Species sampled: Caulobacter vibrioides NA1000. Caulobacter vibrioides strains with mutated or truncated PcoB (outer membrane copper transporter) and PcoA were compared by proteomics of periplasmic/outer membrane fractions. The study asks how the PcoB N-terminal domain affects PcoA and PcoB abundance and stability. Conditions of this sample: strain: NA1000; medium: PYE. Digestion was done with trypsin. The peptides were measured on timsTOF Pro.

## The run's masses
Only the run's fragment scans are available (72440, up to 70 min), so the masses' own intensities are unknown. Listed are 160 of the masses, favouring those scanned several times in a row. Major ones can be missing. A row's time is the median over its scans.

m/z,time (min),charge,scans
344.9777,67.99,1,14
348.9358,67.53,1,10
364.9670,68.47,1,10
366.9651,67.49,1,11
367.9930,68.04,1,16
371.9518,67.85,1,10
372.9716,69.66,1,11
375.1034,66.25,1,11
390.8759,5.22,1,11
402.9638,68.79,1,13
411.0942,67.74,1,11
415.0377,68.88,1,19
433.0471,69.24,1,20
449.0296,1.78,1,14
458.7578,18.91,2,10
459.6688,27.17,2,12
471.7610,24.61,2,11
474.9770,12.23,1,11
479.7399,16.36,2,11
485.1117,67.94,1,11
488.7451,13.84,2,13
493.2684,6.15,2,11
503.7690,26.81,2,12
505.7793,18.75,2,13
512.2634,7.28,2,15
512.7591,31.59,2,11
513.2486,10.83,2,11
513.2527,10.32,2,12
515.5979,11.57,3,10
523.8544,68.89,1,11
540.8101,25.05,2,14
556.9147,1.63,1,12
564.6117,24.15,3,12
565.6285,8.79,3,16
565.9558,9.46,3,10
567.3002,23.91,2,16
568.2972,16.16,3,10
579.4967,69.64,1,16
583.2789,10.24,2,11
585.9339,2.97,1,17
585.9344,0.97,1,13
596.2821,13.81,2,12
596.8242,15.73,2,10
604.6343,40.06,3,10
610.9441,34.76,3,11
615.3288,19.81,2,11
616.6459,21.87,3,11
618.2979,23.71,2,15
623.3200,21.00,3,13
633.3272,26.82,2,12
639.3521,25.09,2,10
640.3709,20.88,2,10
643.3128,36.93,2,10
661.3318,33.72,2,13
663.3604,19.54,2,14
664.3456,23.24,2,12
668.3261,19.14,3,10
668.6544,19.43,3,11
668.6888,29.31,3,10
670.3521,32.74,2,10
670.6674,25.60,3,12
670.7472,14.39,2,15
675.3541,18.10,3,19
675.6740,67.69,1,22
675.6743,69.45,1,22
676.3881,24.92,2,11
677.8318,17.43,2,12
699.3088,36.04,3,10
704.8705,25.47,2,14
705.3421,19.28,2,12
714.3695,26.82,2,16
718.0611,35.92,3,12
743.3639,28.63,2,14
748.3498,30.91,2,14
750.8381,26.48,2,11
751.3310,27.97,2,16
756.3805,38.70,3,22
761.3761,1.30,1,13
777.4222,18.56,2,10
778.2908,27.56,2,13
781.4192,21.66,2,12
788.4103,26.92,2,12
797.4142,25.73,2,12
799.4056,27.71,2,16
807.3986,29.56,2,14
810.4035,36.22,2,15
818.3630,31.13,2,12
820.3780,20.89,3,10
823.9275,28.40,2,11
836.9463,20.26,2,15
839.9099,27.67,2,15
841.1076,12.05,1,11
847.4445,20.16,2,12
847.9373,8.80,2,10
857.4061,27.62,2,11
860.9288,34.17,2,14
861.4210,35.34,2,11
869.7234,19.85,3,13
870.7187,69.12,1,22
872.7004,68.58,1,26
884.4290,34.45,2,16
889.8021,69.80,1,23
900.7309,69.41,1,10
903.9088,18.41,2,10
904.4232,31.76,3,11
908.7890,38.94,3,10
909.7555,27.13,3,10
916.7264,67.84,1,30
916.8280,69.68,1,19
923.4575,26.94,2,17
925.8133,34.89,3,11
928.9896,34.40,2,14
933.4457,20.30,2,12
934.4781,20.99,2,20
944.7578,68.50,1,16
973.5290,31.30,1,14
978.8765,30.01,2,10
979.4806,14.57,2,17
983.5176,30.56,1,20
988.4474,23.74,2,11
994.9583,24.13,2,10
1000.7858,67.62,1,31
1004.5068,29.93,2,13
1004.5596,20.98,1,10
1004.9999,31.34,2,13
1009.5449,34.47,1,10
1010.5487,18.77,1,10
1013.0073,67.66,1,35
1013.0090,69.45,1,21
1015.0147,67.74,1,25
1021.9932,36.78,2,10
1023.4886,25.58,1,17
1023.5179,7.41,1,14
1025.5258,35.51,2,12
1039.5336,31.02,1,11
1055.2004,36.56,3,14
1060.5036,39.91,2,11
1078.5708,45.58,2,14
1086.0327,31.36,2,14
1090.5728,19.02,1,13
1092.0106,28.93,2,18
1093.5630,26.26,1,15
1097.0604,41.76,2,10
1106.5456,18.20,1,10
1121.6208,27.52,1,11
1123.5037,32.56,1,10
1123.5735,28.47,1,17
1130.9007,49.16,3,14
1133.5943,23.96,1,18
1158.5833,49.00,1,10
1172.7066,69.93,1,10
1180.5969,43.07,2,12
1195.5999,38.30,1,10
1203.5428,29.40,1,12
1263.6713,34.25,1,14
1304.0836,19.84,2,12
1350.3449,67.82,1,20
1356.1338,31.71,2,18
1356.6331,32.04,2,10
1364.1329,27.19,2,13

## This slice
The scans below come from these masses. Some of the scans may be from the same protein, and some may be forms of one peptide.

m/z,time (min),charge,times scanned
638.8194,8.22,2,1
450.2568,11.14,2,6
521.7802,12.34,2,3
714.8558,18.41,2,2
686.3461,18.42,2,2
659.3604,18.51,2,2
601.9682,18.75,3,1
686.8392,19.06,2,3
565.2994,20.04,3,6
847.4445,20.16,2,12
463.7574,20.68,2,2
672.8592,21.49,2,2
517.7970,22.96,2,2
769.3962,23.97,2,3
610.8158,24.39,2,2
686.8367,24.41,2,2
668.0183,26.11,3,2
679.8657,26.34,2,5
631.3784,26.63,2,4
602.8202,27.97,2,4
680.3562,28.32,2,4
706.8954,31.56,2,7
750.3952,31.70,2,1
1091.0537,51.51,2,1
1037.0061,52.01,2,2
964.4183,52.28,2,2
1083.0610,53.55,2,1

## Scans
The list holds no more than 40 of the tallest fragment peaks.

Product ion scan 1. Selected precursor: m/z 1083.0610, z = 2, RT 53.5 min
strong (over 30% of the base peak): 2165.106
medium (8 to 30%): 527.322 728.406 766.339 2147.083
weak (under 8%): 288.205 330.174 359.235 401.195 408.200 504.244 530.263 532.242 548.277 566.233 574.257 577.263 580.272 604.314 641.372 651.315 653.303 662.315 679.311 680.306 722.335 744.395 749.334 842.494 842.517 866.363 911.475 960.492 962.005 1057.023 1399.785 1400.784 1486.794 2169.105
Best match: MLTDAFSPSNFLISNPAALR
Confidence: very likely
Lower-ranked matches: none close
From: Poly(3-hydroxyalkanoate) polymerase (CCNA_01444, A0A0H3C9D4)
What each peak is: 288.205 y2; 359.235 y3; 504.244 a5; 527.322 y5; 532.242 b5; 641.372 y6; 651.315 a6; 679.311 b6; 728.406 y7; 766.339 b7; 1399.785 y13; 1486.794 y14; 2165.106 precursor

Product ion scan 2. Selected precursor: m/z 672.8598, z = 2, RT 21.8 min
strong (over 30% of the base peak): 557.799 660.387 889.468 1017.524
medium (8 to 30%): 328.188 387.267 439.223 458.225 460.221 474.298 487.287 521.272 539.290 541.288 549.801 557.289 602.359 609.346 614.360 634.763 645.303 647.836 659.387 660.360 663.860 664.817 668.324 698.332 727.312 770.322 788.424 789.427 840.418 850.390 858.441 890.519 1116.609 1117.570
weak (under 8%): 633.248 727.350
Best match: EVVQTQ(deam)GQSLVR
Confidence: very likely
Lower-ranked matches: none close
From: Poly(3-hydroxyalkanoate) polymerase (CCNA_01444, A0A0H3C9D4)
What each peak is: 328.188 b3; 387.267 y3; 439.223 b4-17; 458.225 int. VQTQ(deam); 474.298 y4; 539.290 b5-18; 549.801 y10-18^2; 557.289 b5; 602.359 y5; 659.387 y6; 663.860 precursor-18^2; 668.324 b6-18; 788.424 y7; 889.468 y8; 1017.524 y9; 1116.609 y10

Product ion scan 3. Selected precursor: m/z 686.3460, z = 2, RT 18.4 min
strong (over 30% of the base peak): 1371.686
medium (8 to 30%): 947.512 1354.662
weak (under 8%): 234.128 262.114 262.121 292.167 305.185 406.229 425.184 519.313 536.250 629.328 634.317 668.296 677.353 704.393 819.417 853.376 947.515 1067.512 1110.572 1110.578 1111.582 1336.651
Best match: NFYKDNALTTGK
Confidence: near certain
Lower-ranked matches: none close
From: Poly(3-hydroxyalkanoate) polymerase (CCNA_01444, A0A0H3C9D4)
What each peak is: 234.128 a2; 262.121 b2; 305.185 y3; 406.229 y4; 425.184 b3; 519.313 y5; 536.250 b4-17; 629.328 y11^2; 668.296 b5; 677.353 precursor-18^2; 704.393 y7; 819.417 y8; 853.376 b7; 947.515 y9; 1067.512 b9; 1110.578 y10; 1371.686 precursor

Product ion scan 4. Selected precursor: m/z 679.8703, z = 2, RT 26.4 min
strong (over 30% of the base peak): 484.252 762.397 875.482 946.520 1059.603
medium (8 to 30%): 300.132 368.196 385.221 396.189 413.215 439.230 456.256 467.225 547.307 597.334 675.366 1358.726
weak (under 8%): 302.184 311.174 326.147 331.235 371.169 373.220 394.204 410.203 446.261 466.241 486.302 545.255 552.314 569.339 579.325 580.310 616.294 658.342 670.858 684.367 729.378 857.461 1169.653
Best match: GGGQLAISQTDLAK
Confidence: near certain
Lower-ranked matches: none close
From: Poly(3-hydroxyalkanoate) polymerase (CCNA_01444, A0A0H3C9D4)
What each peak is: 300.132 b4; 331.235 y3; 385.221 a5; 396.189 b5-17; 413.215 b5; 446.261 y4; 456.256 a6; 466.241 b6-18; 467.225 b6-17; 484.252 b6; 547.307 y5; 569.339 a7; 579.325 b7-18; 580.310 b7-17; 597.334 b7; 658.342 y6-17; 670.858 precursor-18^2; 675.366 y6; 684.367 b8; 762.397 y7; 875.482 y8; 946.520 y9; 1059.603 y10; 1169.653 y11-18; 1358.726 precursor

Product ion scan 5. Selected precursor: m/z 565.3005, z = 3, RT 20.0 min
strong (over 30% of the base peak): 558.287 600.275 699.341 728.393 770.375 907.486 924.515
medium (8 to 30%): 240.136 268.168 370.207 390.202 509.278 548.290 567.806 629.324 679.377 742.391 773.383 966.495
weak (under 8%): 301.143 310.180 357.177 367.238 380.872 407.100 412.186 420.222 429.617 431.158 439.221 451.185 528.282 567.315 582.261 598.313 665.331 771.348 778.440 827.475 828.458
Best match: RAAGEDVAPVVAPAAGDK
Confidence: very likely
Lower-ranked matches: none close
From: Poly(3-hydroxyalkanoate) polymerase (CCNA_01444, A0A0H3C9D4)
What each peak is: 240.136 int. APA; 268.168 int. VAP; 390.202 y4; 558.287 y6; 582.261 b6-18; 600.275 b6; 629.324 y7; 699.341 b7; 728.393 y8; 770.375 b8; 907.486 y10-17; 924.515 y10; 966.495 b10

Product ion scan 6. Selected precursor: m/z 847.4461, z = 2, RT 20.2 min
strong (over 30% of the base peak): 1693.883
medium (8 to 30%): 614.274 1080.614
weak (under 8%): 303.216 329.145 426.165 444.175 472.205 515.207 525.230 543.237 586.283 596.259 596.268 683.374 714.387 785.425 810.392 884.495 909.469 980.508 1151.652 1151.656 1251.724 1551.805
Best match: AAGEDVAPVVAPAAGDKR
Confidence: near certain
Lower-ranked matches: none close
From: Poly(3-hydroxyalkanoate) polymerase (CCNA_01444, A0A0H3C9D4)
What each peak is: 303.216 y2; 329.145 b4; 426.165 b5-18; 444.175 b5; 525.230 b6-18; 543.237 b6; 586.283 a7; 596.268 b7-18; 614.274 b7; 683.374 y14^2; 714.387 y7; 785.425 y8; 810.392 b9; 884.495 y9; 909.469 b10; 980.508 b11; 1080.614 y11; 1151.652 y12; 1551.805 y16; 1693.883 precursor

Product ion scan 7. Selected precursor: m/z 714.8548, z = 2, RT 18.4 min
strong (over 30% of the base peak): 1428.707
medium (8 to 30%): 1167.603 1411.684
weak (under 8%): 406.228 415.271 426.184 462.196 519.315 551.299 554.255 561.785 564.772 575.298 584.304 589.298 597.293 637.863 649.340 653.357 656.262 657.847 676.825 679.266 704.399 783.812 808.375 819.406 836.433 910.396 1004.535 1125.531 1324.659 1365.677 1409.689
Relative to scan 3, the neutral mass is about 57.02 Da heavier. Recurring here: that scan's y4, y5, y7 and y8. Moved by the same mass, divided by the ion's charge: that scan's b7 to 910.396, y9 to 1004.535, y10 to 1167.603, y11^2 to 657.847.
Best match: NFYK(cam)DNALTTGK
Confidence: very likely
Lower-ranked matches: none close
From: Poly(3-hydroxyalkanoate) polymerase (CCNA_01444, A0A0H3C9D4)
What each peak is: 406.228 y4; 519.315 y5; 554.255 b9-17^2; 575.298 y10-18^2; 584.304 y10^2; 657.847 y11^2; 704.399 y7; 819.406 y8; 910.396 b7; 1004.535 y9; 1167.603 y10; 1428.707 precursor

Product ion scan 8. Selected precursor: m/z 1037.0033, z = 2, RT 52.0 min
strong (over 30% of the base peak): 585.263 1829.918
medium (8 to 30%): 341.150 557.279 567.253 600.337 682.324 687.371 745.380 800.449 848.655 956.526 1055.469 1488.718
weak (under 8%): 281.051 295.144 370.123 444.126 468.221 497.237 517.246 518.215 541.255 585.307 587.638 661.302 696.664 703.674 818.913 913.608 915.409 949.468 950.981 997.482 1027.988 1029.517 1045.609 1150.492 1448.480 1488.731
Best match: GDAPPFPPFESMLSPDQLK
Confidence: near certain
Lower-ranked matches: none close
From: Poly(3-hydroxyalkanoate) polymerase (CCNA_01444, A0A0H3C9D4)
What each peak is: 341.150 b4; 567.253 b6-18; 585.263 b6; 600.337 y5; 682.324 b7; 687.371 y6; 800.449 y7; 950.981 y17^2; 1027.988 precursor-18^2; 1055.469 b10; 1488.731 y13; 1829.918 y16

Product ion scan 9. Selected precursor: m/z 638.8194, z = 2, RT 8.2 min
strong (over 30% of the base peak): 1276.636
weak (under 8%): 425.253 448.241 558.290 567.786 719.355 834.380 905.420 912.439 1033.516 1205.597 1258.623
Best match: AATKADEAATAEK
Confidence: near certain
Lower-ranked matches: none close
From: Poly(3-hydroxyalkanoate) polymerase (CCNA_01444, A0A0H3C9D4)
What each peak is: 425.253 b5-18; 448.241 y4; 558.290 b6; 567.786 y11^2; 719.355 y7; 834.380 y8; 905.420 y9; 912.439 b10-18; 1033.516 y10; 1205.597 y12; 1276.636 precursor

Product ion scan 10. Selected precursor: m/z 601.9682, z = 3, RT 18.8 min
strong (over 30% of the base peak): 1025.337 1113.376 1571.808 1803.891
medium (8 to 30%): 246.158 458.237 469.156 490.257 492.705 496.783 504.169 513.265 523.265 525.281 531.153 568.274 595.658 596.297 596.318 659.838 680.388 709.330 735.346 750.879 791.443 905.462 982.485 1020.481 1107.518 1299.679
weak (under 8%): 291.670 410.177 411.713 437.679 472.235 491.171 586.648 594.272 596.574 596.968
Best match: TMAGSGHIAGVINHPDAR
Confidence: very likely
Lower-ranked matches: none close
From: Poly(3-hydroxyalkanoate) polymerase (CCNA_01444, A0A0H3C9D4)
What each peak is: 246.158 y2; 411.713 y7^2; 458.237 y4; 525.281 y10^2; 596.297 precursor-17^3; 709.330 y6; 750.879 y15^2; 982.485 b11; 1299.679 y12; 1571.808 y16; 1803.891 precursor

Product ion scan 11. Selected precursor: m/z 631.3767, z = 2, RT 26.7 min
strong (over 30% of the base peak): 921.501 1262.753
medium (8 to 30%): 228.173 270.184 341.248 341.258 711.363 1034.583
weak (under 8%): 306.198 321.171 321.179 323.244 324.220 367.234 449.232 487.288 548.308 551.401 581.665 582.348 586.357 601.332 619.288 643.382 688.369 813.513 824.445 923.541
Best match: VKIPIYVQSSK
Confidence: near certain
Lower-ranked matches: none close
From: Poly(3-hydroxyalkanoate) polymerase (CCNA_01444, A0A0H3C9D4)
What each peak is: 228.173 b2; 321.179 y3; 323.244 b3-18; 341.258 b3; 449.232 y4; 487.288 int. IPIY; 548.308 y5; 551.401 b5; 601.332 int. PIYVQ; 688.369 int. PIYVQS; 711.363 y6; 813.513 b7; 824.445 y7; 921.501 y8; 1034.583 y9

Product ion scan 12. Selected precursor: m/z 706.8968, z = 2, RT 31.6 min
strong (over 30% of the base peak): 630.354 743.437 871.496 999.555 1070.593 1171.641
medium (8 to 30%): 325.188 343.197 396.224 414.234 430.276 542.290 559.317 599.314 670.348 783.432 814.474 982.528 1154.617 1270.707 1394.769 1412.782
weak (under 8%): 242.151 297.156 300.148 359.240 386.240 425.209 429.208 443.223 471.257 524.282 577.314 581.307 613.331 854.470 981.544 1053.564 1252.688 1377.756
Best match: AAVTAQGAIAEAALR
Confidence: near certain
Lower-ranked matches: none close
From: Poly(3-hydroxyalkanoate) polymerase (CCNA_01444, A0A0H3C9D4)
What each peak is: 242.151 b3; 325.188 b4-18; 343.197 b4; 359.240 y3; 386.240 a5; 396.224 b5-18; 414.234 b5; 430.276 y4; 524.282 b6-18; 542.290 b6; 559.317 y5; 577.314 y12-18^2; 581.307 b7-18; 599.314 b7; 613.331 y6-17; 630.354 y6; 670.348 b8; 743.437 y7; 783.432 b9; 814.474 y8; 854.470 b10; 871.496 y9; 981.544 y10-18; 982.528 y10-17; 999.555 y10; 1053.564 y11-17; 1070.593 y11; 1154.617 y12-17; 1171.641 y12; 1252.688 y13-18; 1270.707 y13; 1412.782 precursor

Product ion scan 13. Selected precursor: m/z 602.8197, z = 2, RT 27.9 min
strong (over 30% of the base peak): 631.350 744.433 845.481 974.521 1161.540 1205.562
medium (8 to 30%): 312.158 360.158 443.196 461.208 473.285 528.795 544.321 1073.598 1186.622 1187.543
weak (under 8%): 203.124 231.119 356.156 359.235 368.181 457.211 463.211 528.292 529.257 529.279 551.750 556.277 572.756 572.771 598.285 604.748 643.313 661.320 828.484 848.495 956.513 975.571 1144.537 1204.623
Best match: MVETLSANLAR
Confidence: near certain
Lower-ranked matches: none close
From: Poly(3-hydroxyalkanoate) polymerase (CCNA_01444, A0A0H3C9D4)
What each peak is: 203.124 a2; 231.119 b2; 359.235 y3; 360.158 b3; 443.196 b4-18; 461.208 b4; 473.285 y4; 528.292 y10-18^2; 528.795 y10-17^2; 544.321 y5; 556.277 b5-18; 631.350 y6; 643.313 b6-18; 661.320 b6; 744.433 y7; 845.481 y8; 956.513 y9-18; 974.521 y9; 1073.598 y10

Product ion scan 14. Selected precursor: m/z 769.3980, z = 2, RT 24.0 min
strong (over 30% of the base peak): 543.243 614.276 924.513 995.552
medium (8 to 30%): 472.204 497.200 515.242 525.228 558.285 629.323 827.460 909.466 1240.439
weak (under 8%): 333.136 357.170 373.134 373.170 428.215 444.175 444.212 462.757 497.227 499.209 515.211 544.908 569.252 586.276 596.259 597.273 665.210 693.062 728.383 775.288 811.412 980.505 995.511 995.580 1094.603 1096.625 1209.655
Relative to scan 6, this peptide measures about 156.10 Da lighter. Recurring here: scan 6's b5, b6, b7, b10 and b11. Moved by the same mass: that scan's y7 to 558.285 (y6 here), y8 to 629.323 (y7 here), y9 to 728.383 (y8 here), y11 to 924.513 (y10 here), y12 to 995.552 (y11 here).
Best match: AAGEDVAPVVAPAAGDK
Confidence: near certain
Lower-ranked matches: none close
From: Poly(3-hydroxyalkanoate) polymerase (CCNA_01444, A0A0H3C9D4)
What each peak is: 373.134 int. AGED; 373.170 y4-17; 444.175 b5; 444.212 y5-17; 462.757 y10^2; 515.242 a6; 525.228 b6-18; 543.243 b6; 558.285 y6; 596.259 b7-18; 614.276 b7; 629.323 y7; 728.383 y8; 827.460 y9; 909.466 b10; 924.513 y10; 980.505 b11; 995.552 y11; 1094.603 y12; 1209.655 y13

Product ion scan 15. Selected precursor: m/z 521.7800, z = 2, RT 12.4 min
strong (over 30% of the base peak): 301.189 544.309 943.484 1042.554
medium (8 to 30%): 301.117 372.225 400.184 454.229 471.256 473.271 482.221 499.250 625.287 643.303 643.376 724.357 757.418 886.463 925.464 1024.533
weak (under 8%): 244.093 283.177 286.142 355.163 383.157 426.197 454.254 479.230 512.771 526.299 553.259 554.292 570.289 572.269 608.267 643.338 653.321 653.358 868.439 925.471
Best match: VGENVATAPGK
Confidence: near certain
Lower-ranked matches: none close
From: Poly(3-hydroxyalkanoate) polymerase (CCNA_01444, A0A0H3C9D4)
What each peak is: 244.093 int. EN; 283.177 y3-18; 286.142 b3; 301.117 int. GEN; 301.189 y3; 372.225 y4; 383.157 b4-17; 400.184 b4; 471.256 a5; 473.271 y5; 482.221 b5-17; 499.250 b5; 512.771 precursor-18^2; 526.299 y6-18; 544.309 y6; 553.259 b6-17; 570.289 b6; 643.376 y7; 653.321 b7-18; 724.357 b8-18; 757.418 y8; 886.463 y9; 925.471 y10-18; 943.484 y10; 1042.554 precursor

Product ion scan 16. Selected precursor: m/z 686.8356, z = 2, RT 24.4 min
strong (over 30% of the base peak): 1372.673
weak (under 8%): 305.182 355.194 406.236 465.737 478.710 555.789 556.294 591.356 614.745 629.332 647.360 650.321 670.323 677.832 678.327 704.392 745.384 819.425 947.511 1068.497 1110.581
Relative to scan 3, this peptide measures about 0.98 Da heavier. The peaks in common include scan 3's y3, y4, y7, y8, y9, y10 and y11^2. Moved by the same mass: scan 3's b9 to 1068.497.
Best match: N(deam)FYKDNALTTGK
Confidence: near certain
Lower-ranked matches: none close
From: Poly(3-hydroxyalkanoate) polymerase (CCNA_01444, A0A0H3C9D4)
What each peak is: 305.182 y3; 406.236 y4; 555.789 y10^2; 556.294 y10^2 isotope; 629.332 y11^2; 677.832 precursor-18^2; 678.327 precursor-17^2; 704.392 y7; 819.425 y8; 947.511 y9; 1068.497 b9; 1110.581 y10; 1372.673 precursor

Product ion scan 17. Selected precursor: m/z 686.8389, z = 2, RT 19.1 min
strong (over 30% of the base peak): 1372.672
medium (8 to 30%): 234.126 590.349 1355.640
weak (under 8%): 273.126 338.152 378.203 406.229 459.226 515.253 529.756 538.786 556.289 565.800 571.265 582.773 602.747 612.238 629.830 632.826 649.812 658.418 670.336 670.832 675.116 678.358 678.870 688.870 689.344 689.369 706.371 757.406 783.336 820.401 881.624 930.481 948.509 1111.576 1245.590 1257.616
Relative to scan 3, the neutral mass is about 0.99 Da heavier. Recurring here: that scan's y4. Shifted by that mass, divided by the ion's charge: scan 3's y8 to 820.401, y9 to 948.509, y10 to 1111.576, y11^2 to 629.830.
Best match: NFYKDN(deam)ALTTGK
Confidence: near certain
Lower-ranked matches: none close
From: Poly(3-hydroxyalkanoate) polymerase (CCNA_01444, A0A0H3C9D4)
What each peak is: 234.126 a2; 406.229 y4; 556.289 y10^2; 590.349 y6; 629.830 y11^2; 783.336 b6; 820.401 y8; 930.481 y9-18; 948.509 y9; 1111.576 y10

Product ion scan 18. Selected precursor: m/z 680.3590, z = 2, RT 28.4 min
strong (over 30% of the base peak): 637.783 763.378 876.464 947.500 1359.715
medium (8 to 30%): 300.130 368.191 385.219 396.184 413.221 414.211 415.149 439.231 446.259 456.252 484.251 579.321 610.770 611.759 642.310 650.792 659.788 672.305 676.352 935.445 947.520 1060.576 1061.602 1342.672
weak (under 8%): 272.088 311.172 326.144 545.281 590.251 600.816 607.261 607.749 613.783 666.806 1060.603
Against scan 4, the neutral mass is about 0.98 Da heavier. Shared peaks include that scan's b4, b6 and y4. Shifted by that mass: that scan's y6 to 676.352, y7 to 763.378, y8 to 876.464, y9 to 947.500, y10 to 1060.576.
Best match: GGGQLAISQ(deam)TDLAK
Confidence: very likely
Lower-ranked matches: none close
From: Poly(3-hydroxyalkanoate) polymerase (CCNA_01444, A0A0H3C9D4)
What each peak is: 300.130 b4; 396.184 b5-17; 446.259 y4; 456.252 a6; 484.251 b6; 579.321 b7-18; 676.352 y6; 763.378 y7; 876.464 y8; 947.500 y9; 1060.576 y10; 1359.715 precursor

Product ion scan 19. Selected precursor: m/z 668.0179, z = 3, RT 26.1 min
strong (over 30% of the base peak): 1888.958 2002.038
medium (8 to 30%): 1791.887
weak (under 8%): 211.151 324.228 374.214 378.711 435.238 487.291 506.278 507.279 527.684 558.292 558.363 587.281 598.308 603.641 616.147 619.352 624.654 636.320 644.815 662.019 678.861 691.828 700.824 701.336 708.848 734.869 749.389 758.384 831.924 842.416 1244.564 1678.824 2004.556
Best match: IPIYVQSSKDDHIAPYR
Confidence: near certain
Lower-ranked matches: none close
From: Poly(3-hydroxyalkanoate) polymerase (CCNA_01444, A0A0H3C9D4)
What each peak is: 324.228 b3; 378.711 y6^2; 435.238 y3; 487.291 b4; 506.278 y4; 619.352 y5; 644.815 y11^2; 662.019 precursor-18^3; 708.848 y12^2; 749.389 y13-18^2; 758.384 y13^2; 1678.824 y14; 1791.887 y15; 1888.958 y16; 2002.038 precursor

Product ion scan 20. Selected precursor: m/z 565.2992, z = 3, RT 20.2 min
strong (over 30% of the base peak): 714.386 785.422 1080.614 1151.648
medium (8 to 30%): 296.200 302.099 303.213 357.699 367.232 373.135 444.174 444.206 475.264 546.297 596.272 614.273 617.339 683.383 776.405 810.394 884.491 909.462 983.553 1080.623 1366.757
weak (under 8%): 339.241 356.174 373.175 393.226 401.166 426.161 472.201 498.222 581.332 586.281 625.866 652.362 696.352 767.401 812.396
The same neutral mass as scan 6, at another charge and at about the same time. The peaks in common include that scan's b10, y2, y7, y8, y9, y11, y12 and y14^2.
Best match: AAGEDVAPVVAPAAGDKR
Confidence: near certain
Lower-ranked matches: none close
From: Poly(3-hydroxyalkanoate) polymerase (CCNA_01444, A0A0H3C9D4)
What each peak is: 302.099 int. GED; 303.213 y2; 357.699 y7^2; 367.232 int. VAPV; 373.135 int. AGED; 401.166 int. GEDV; 426.161 b5-18; 444.174 b5; 475.264 y4; 546.297 y5; 586.281 a7; 596.272 b7-18; 614.273 b7; 617.339 y6; 625.866 y13^2; 683.383 y14^2; 714.386 y7; 776.405 y16^2; 785.422 y8; 810.394 b9; 884.491 y9; 909.462 b10; 983.553 y10; 1080.614 y11; 1151.648 y12

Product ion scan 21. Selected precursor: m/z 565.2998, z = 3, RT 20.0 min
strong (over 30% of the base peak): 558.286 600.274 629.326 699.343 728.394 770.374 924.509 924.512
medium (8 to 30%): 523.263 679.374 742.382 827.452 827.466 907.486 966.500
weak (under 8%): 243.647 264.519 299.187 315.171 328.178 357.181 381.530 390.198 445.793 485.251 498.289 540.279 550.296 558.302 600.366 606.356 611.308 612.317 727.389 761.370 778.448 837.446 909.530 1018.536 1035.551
The same precursor as scan 5 and at about the same time. The peaks in common include that scan's b7, b8, b10, y4, y6, y7, y8 and y10.
Best match: RAAGEDVAPVVAPAAGDK
Confidence: near certain
Lower-ranked matches: none close
From: Poly(3-hydroxyalkanoate) polymerase (CCNA_01444, A0A0H3C9D4)
What each peak is: 299.187 b3; 315.171 y7^2; 390.198 y4; 485.251 b5; 498.289 y11^2; 540.279 y6-18; 558.286 y6; 600.274 b6; 611.308 y7-18; 629.326 y7; 679.374 b15-18^2; 699.343 b7; 728.394 y8; 742.382 a8; 770.374 b8; 827.466 y9; 907.486 y10-17; 924.512 y10; 966.500 b10

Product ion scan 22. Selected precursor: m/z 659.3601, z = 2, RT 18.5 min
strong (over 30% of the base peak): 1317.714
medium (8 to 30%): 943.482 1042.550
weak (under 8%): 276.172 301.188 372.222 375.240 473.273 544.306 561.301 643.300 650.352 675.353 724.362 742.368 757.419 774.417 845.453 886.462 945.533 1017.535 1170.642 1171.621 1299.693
Relative to scan 15, this peptide measures about 275.16 Da heavier. Recurring here: that scan's y3, y4, y5, y6, y8, y9 and y10. Moved by the same mass: scan 15's b3 to 561.301 (b5 here), b4 to 675.353 (b6 here), b5 to 774.417 (b7 here), b6 to 845.453 (b8 here).
Best match: FKVGENVATAPGK
Confidence: near certain
Lower-ranked matches: none close
From: Poly(3-hydroxyalkanoate) polymerase (CCNA_01444, A0A0H3C9D4)
What each peak is: 276.172 b2; 301.188 y3; 372.222 y4; 375.240 b3; 473.273 y5; 544.306 y6; 561.301 b5; 650.352 precursor-18^2; 675.353 b6; 757.419 y8; 774.417 b7; 845.453 b8; 886.462 y9; 943.482 y10; 1017.535 b10; 1042.550 y11; 1170.642 y12; 1171.621 b12; 1317.714 precursor

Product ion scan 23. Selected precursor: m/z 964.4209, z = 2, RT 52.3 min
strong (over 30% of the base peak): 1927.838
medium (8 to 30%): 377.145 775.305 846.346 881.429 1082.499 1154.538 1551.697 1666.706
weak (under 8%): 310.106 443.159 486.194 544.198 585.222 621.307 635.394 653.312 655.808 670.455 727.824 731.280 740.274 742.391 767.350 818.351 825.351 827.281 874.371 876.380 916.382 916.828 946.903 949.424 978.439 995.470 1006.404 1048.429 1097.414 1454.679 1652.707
Best match: FNDPDWASNPMFDLMK
Confidence: very likely
Lower-ranked matches: none close
From: Poly(3-hydroxyalkanoate) polymerase (CCNA_01444, A0A0H3C9D4)
What each peak is: 377.145 b3; 727.824 y12^2; 767.350 y6-17; 775.305 b6; 818.351 a7; 825.351 y14-17^2; 846.346 b7; 881.429 y7; 978.439 y8-17; 995.470 y8; 1082.499 y9; 1551.697 y13; 1666.706 y14; 1927.838 precursor

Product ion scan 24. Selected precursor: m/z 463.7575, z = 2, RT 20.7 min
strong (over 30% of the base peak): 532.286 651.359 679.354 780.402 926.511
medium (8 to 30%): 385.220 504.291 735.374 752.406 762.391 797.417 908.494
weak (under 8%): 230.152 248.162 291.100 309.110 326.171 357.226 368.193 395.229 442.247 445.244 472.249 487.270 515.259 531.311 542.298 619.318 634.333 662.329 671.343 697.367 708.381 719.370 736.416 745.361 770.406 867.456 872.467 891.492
Best match: RVEFFTK
Confidence: near certain
Lower-ranked matches: none close
From: Poly(3-hydroxyalkanoate) polymerase (CCNA_01444, A0A0H3C9D4)
What each peak is: 230.152 y2-18; 248.162 y2; 357.226 a3; 368.193 b3-17; 385.220 b3; 395.229 y3; 504.291 a4; 515.259 b4-17; 532.286 b4; 542.298 y4; 651.359 a5; 662.329 b5-17; 671.343 y5; 679.354 b5; 752.406 y6-18; 762.391 b6-18; 770.406 y6; 780.402 b6; 926.511 precursor

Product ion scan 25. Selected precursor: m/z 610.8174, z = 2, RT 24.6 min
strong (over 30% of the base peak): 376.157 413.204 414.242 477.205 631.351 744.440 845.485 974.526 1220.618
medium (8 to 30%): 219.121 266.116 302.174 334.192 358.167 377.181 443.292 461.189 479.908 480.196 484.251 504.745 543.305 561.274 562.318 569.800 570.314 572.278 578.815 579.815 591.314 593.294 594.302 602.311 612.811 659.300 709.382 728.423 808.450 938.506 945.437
Relative to scan 13, the neutral mass is about 16.00 Da heavier. Recurring here: scan 13's y6, y7, y8 and y9. Shifted by that mass: that scan's b3 to 376.157, b4 to 477.205.
Best match: M(ox)VETLSANLAR
Confidence: very likely
Lower-ranked matches: none close
From: Poly(3-hydroxyalkanoate) polymerase (CCNA_01444, A0A0H3C9D4)
What each peak is: 302.174 int. TLS; 376.157 b3; 413.204 b4-64; 414.242 y8-18^2; 477.205 b4; 572.278 b5-18; 602.311 precursor-17^2; 631.351 y6; 659.300 b6-18; 744.440 y7; 845.485 y8; 974.526 y9

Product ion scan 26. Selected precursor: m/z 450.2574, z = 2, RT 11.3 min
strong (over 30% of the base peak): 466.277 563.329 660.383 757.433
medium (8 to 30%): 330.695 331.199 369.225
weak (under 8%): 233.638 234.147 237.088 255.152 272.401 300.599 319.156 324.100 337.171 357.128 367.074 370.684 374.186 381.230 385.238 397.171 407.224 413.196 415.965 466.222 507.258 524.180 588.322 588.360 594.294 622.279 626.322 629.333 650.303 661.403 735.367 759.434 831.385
Best match: AAPPPPPPR
Confidence: near certain
Lower-ranked matches: none close
From: Poly(3-hydroxyalkanoate) polymerase (CCNA_01444, A0A0H3C9D4)
What each peak is: 330.695 y6^2; 369.225 y3; 466.277 y4; 563.329 y5; 660.383 y6; 757.433 y7

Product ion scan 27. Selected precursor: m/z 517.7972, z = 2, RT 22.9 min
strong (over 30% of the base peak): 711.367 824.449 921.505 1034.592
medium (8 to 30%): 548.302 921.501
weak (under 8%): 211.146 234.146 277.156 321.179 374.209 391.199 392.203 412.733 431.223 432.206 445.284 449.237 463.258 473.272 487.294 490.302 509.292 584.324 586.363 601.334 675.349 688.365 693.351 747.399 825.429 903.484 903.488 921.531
Against scan 11, the neutral mass is about 227.16 Da lighter. The peaks in common include scan 11's y3, y4, y5, y6, y7 and y8. Moved by the same mass: that scan's b7 to 586.363 (b5 here).
Best match: IPIYVQSSK
Confidence: near certain
Lower-ranked matches: none close
From: Poly(3-hydroxyalkanoate) polymerase (CCNA_01444, A0A0H3C9D4)
What each peak is: 211.146 b2; 234.146 y2; 277.156 int. IY; 321.179 y3; 374.209 int. PIY; 391.199 int. YVQ; 412.733 y7^2; 431.223 y4-18; 432.206 y4-17; 449.237 y4; 487.294 b4; 509.292 precursor-17^2; 548.302 y5; 586.363 b5; 601.334 int. PIYVQ; 693.351 y6-18; 711.367 y6; 824.449 y7; 903.488 y8-18; 921.505 y8; 1034.592 precursor

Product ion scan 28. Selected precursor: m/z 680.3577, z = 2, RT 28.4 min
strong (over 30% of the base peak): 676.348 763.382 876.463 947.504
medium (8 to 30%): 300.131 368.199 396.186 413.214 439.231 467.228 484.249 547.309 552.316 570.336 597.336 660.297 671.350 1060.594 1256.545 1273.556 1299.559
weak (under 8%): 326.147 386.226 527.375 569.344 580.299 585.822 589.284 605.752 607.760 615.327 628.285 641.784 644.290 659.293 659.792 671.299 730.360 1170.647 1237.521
Same precursor as scan 18 and at about the same time. Recurring here: scan 18's b4, b6, y6, y7, y8, y9 and y10.
Best match: GGGQLAISQ(deam)TDLAK
Confidence: very likely
Lower-ranked matches: none close
From: Poly(3-hydroxyalkanoate) polymerase (CCNA_01444, A0A0H3C9D4)
What each peak is: 300.131 b4; 396.186 b5-17; 413.214 b5; 467.228 b6-17; 484.249 b6; 547.309 y5; 569.344 a7; 580.299 b7-17; 585.822 y11-18^2; 597.336 b7; 671.350 precursor-18^2; 676.348 y6; 763.382 y7; 876.463 y8; 947.504 y9; 1060.594 y10; 1170.647 y11-18

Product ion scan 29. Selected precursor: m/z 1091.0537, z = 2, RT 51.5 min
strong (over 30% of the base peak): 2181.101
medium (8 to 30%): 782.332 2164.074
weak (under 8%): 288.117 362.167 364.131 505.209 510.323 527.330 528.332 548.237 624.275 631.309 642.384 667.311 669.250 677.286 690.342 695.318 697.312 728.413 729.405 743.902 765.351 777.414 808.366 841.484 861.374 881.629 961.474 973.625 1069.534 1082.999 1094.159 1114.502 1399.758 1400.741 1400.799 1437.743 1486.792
Relative to scan 1, the neutral mass is about 15.99 Da heavier. The peaks in common include that scan's y5, y7, y13 and y14. Moved by the same mass: scan 1's b5 to 548.237, b7 to 782.332.
Best match: M(ox)LTDAFSPSNFLISNPAALR
Confidence: very likely
Lower-ranked matches: none close
From: Poly(3-hydroxyalkanoate) polymerase (CCNA_01444, A0A0H3C9D4)
What each peak is: 288.117 int. TDA; 527.330 y5; 548.237 b5; 631.309 b6-64; 667.311 a6; 677.286 b6-18; 695.318 b6; 728.413 y7; 743.902 y14^2; 782.332 b7; 841.484 y8; 861.374 b8-18; 1399.758 y13; 1486.792 y14; 2181.101 precursor

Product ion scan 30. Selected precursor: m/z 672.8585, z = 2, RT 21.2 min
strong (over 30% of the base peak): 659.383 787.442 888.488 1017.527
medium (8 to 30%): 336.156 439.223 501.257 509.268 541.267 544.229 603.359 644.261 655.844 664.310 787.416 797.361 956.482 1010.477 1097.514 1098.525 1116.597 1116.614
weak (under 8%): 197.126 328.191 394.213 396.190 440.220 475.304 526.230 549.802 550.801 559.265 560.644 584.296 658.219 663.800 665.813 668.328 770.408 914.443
The same precursor as scan 2. A modification may sit on another residue here, which would move the fragments between the two sites. Recurring here: scan 2's y6, y9 and y10.
Best match: EVVQ(deam)TQGQSLVR
Confidence: very likely
Lower-ranked matches: none close
From: Poly(3-hydroxyalkanoate) polymerase (CCNA_01444, A0A0H3C9D4)
What each peak is: 439.223 b4-18; 509.268 y9^2; 549.802 y10-18^2; 659.383 y6; 668.328 b6-18; 770.408 y7-17; 787.442 y7; 888.488 y8; 1017.527 y9; 1116.597 y10

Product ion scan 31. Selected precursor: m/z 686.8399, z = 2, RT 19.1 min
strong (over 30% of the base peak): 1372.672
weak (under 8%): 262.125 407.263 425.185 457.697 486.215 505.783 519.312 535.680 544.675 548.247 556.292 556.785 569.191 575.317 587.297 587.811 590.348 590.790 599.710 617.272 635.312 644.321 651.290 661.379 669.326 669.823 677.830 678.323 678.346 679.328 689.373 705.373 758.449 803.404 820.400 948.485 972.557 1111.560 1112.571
The same precursor as scan 17 and at about the same time. The peaks in common include scan 17's y6, y8 and y10.
Best match: NFYKDN(deam)ALTTGK
Confidence: near certain
Lower-ranked matches: none close
From: Poly(3-hydroxyalkanoate) polymerase (CCNA_01444, A0A0H3C9D4)
What each peak is: 425.185 b3; 519.312 y5; 590.348 y6; 677.830 precursor-18^2; 678.323 precursor-17^2; 705.373 y7; 820.400 y8; 948.485 y9; 1111.560 y10; 1112.571 y10 isotope; 1372.672 precursor

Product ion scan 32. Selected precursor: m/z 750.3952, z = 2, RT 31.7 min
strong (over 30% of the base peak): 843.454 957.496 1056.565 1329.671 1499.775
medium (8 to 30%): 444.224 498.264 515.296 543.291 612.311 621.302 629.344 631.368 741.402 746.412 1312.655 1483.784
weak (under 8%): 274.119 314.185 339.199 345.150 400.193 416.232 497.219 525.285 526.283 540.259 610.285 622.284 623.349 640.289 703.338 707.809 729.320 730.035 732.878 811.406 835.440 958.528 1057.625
Best match: VASWVNPDQTLAAK
Confidence: very likely
Lower-ranked matches: none close
From: Poly(3-hydroxyalkanoate) polymerase (CCNA_01444, A0A0H3C9D4)
What each peak is: 274.119 int. SW; 444.224 b4; 515.296 a5; 525.285 b5-18; 543.291 b5; 631.368 y6; 843.454 y8; 957.496 y9; 1056.565 y10; 1312.655 y12-17; 1329.671 y12; 1499.775 precursor

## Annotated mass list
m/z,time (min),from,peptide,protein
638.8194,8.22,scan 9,AATKADEAATAEK,Poly(3-hydroxyalkanoate) polymerase (A0A0H3C9D4)
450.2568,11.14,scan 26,AAPPPPPPR,Poly(3-hydroxyalkanoate) polymerase (A0A0H3C9D4)
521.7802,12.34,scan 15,VGENVATAPGK,Poly(3-hydroxyalkanoate) polymerase (A0A0H3C9D4)
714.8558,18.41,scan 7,NFYK(cam)DNALTTGK,Poly(3-hydroxyalkanoate) polymerase (A0A0H3C9D4)
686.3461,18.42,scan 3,NFYKDNALTTGK,Poly(3-hydroxyalkanoate) polymerase (A0A0H3C9D4)
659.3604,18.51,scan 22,FKVGENVATAPGK,Poly(3-hydroxyalkanoate) polymerase (A0A0H3C9D4)
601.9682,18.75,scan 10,TMAGSGHIAGVINHPDAR,Poly(3-hydroxyalkanoate) polymerase (A0A0H3C9D4)
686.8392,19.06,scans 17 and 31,NFYKDN(deam)ALTTGK,Poly(3-hydroxyalkanoate) polymerase (A0A0H3C9D4)
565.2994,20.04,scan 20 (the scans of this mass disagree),AAGEDVAPVVAPAAGDKR,Poly(3-hydroxyalkanoate) polymerase (A0A0H3C9D4)
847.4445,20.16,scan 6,AAGEDVAPVVAPAAGDKR,Poly(3-hydroxyalkanoate) polymerase (A0A0H3C9D4)
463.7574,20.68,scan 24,RVEFFTK,Poly(3-hydroxyalkanoate) polymerase (A0A0H3C9D4)
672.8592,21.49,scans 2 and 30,EVVQTQ(deam)GQSLVR,Poly(3-hydroxyalkanoate) polymerase (A0A0H3C9D4)
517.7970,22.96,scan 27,IPIYVQSSK,Poly(3-hydroxyalkanoate) polymerase (A0A0H3C9D4)
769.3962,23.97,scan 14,AAGEDVAPVVAPAAGDK,Poly(3-hydroxyalkanoate) polymerase (A0A0H3C9D4)
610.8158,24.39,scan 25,M(ox)VETLSANLAR,Poly(3-hydroxyalkanoate) polymerase (A0A0H3C9D4)
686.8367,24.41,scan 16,N(deam)FYKDNALTTGK,Poly(3-hydroxyalkanoate) polymerase (A0A0H3C9D4)
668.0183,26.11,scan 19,IPIYVQSSKDDHIAPYR,Poly(3-hydroxyalkanoate) polymerase (A0A0H3C9D4)
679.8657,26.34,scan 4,GGGQLAISQTDLAK,Poly(3-hydroxyalkanoate) polymerase (A0A0H3C9D4)
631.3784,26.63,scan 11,VKIPIYVQSSK,Poly(3-hydroxyalkanoate) polymerase (A0A0H3C9D4)
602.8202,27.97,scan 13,MVETLSANLAR,Poly(3-hydroxyalkanoate) polymerase (A0A0H3C9D4)
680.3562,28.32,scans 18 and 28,GGGQLAISQ(deam)TDLAK,Poly(3-hydroxyalkanoate) polymerase (A0A0H3C9D4)
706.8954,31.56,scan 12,AAVTAQGAIAEAALR,Poly(3-hydroxyalkanoate) polymerase (A0A0H3C9D4)
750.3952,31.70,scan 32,VASWVNPDQTLAAK,Poly(3-hydroxyalkanoate) polymerase (A0A0H3C9D4)
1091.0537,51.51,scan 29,M(ox)LTDAFSPSNFLISNPAALR,Poly(3-hydroxyalkanoate) polymerase (A0A0H3C9D4)
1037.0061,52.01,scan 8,GDAPPFPPFESMLSPDQLK,Poly(3-hydroxyalkanoate) polymerase (A0A0H3C9D4)
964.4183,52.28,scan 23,FNDPDWASNPMFDLMK,Poly(3-hydroxyalkanoate) polymerase (A0A0H3C9D4)
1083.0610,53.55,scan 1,MLTDAFSPSNFLISNPAALR,Poly(3-hydroxyalkanoate) polymerase (A0A0H3C9D4)

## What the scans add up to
- Scans 1, 2, 3, 4, 5, 6, 7, 8, 9, 10, 11, 12, 13, 14, 15, 16, 17, 18, 19, 20, 21, 22, 23, 24, 25, 26, 27, 28, 29, 30, 31 and 32: 21 peptides of Poly(3-hydroxyalkanoate) polymerase (CCNA_01444, A0A0H3C9D4). These scans cover residues 14-26, 58-111, 165-199, 226-264, 276-302, 361-374, 526-537, 550-568 and 584-601 of its 672 residues.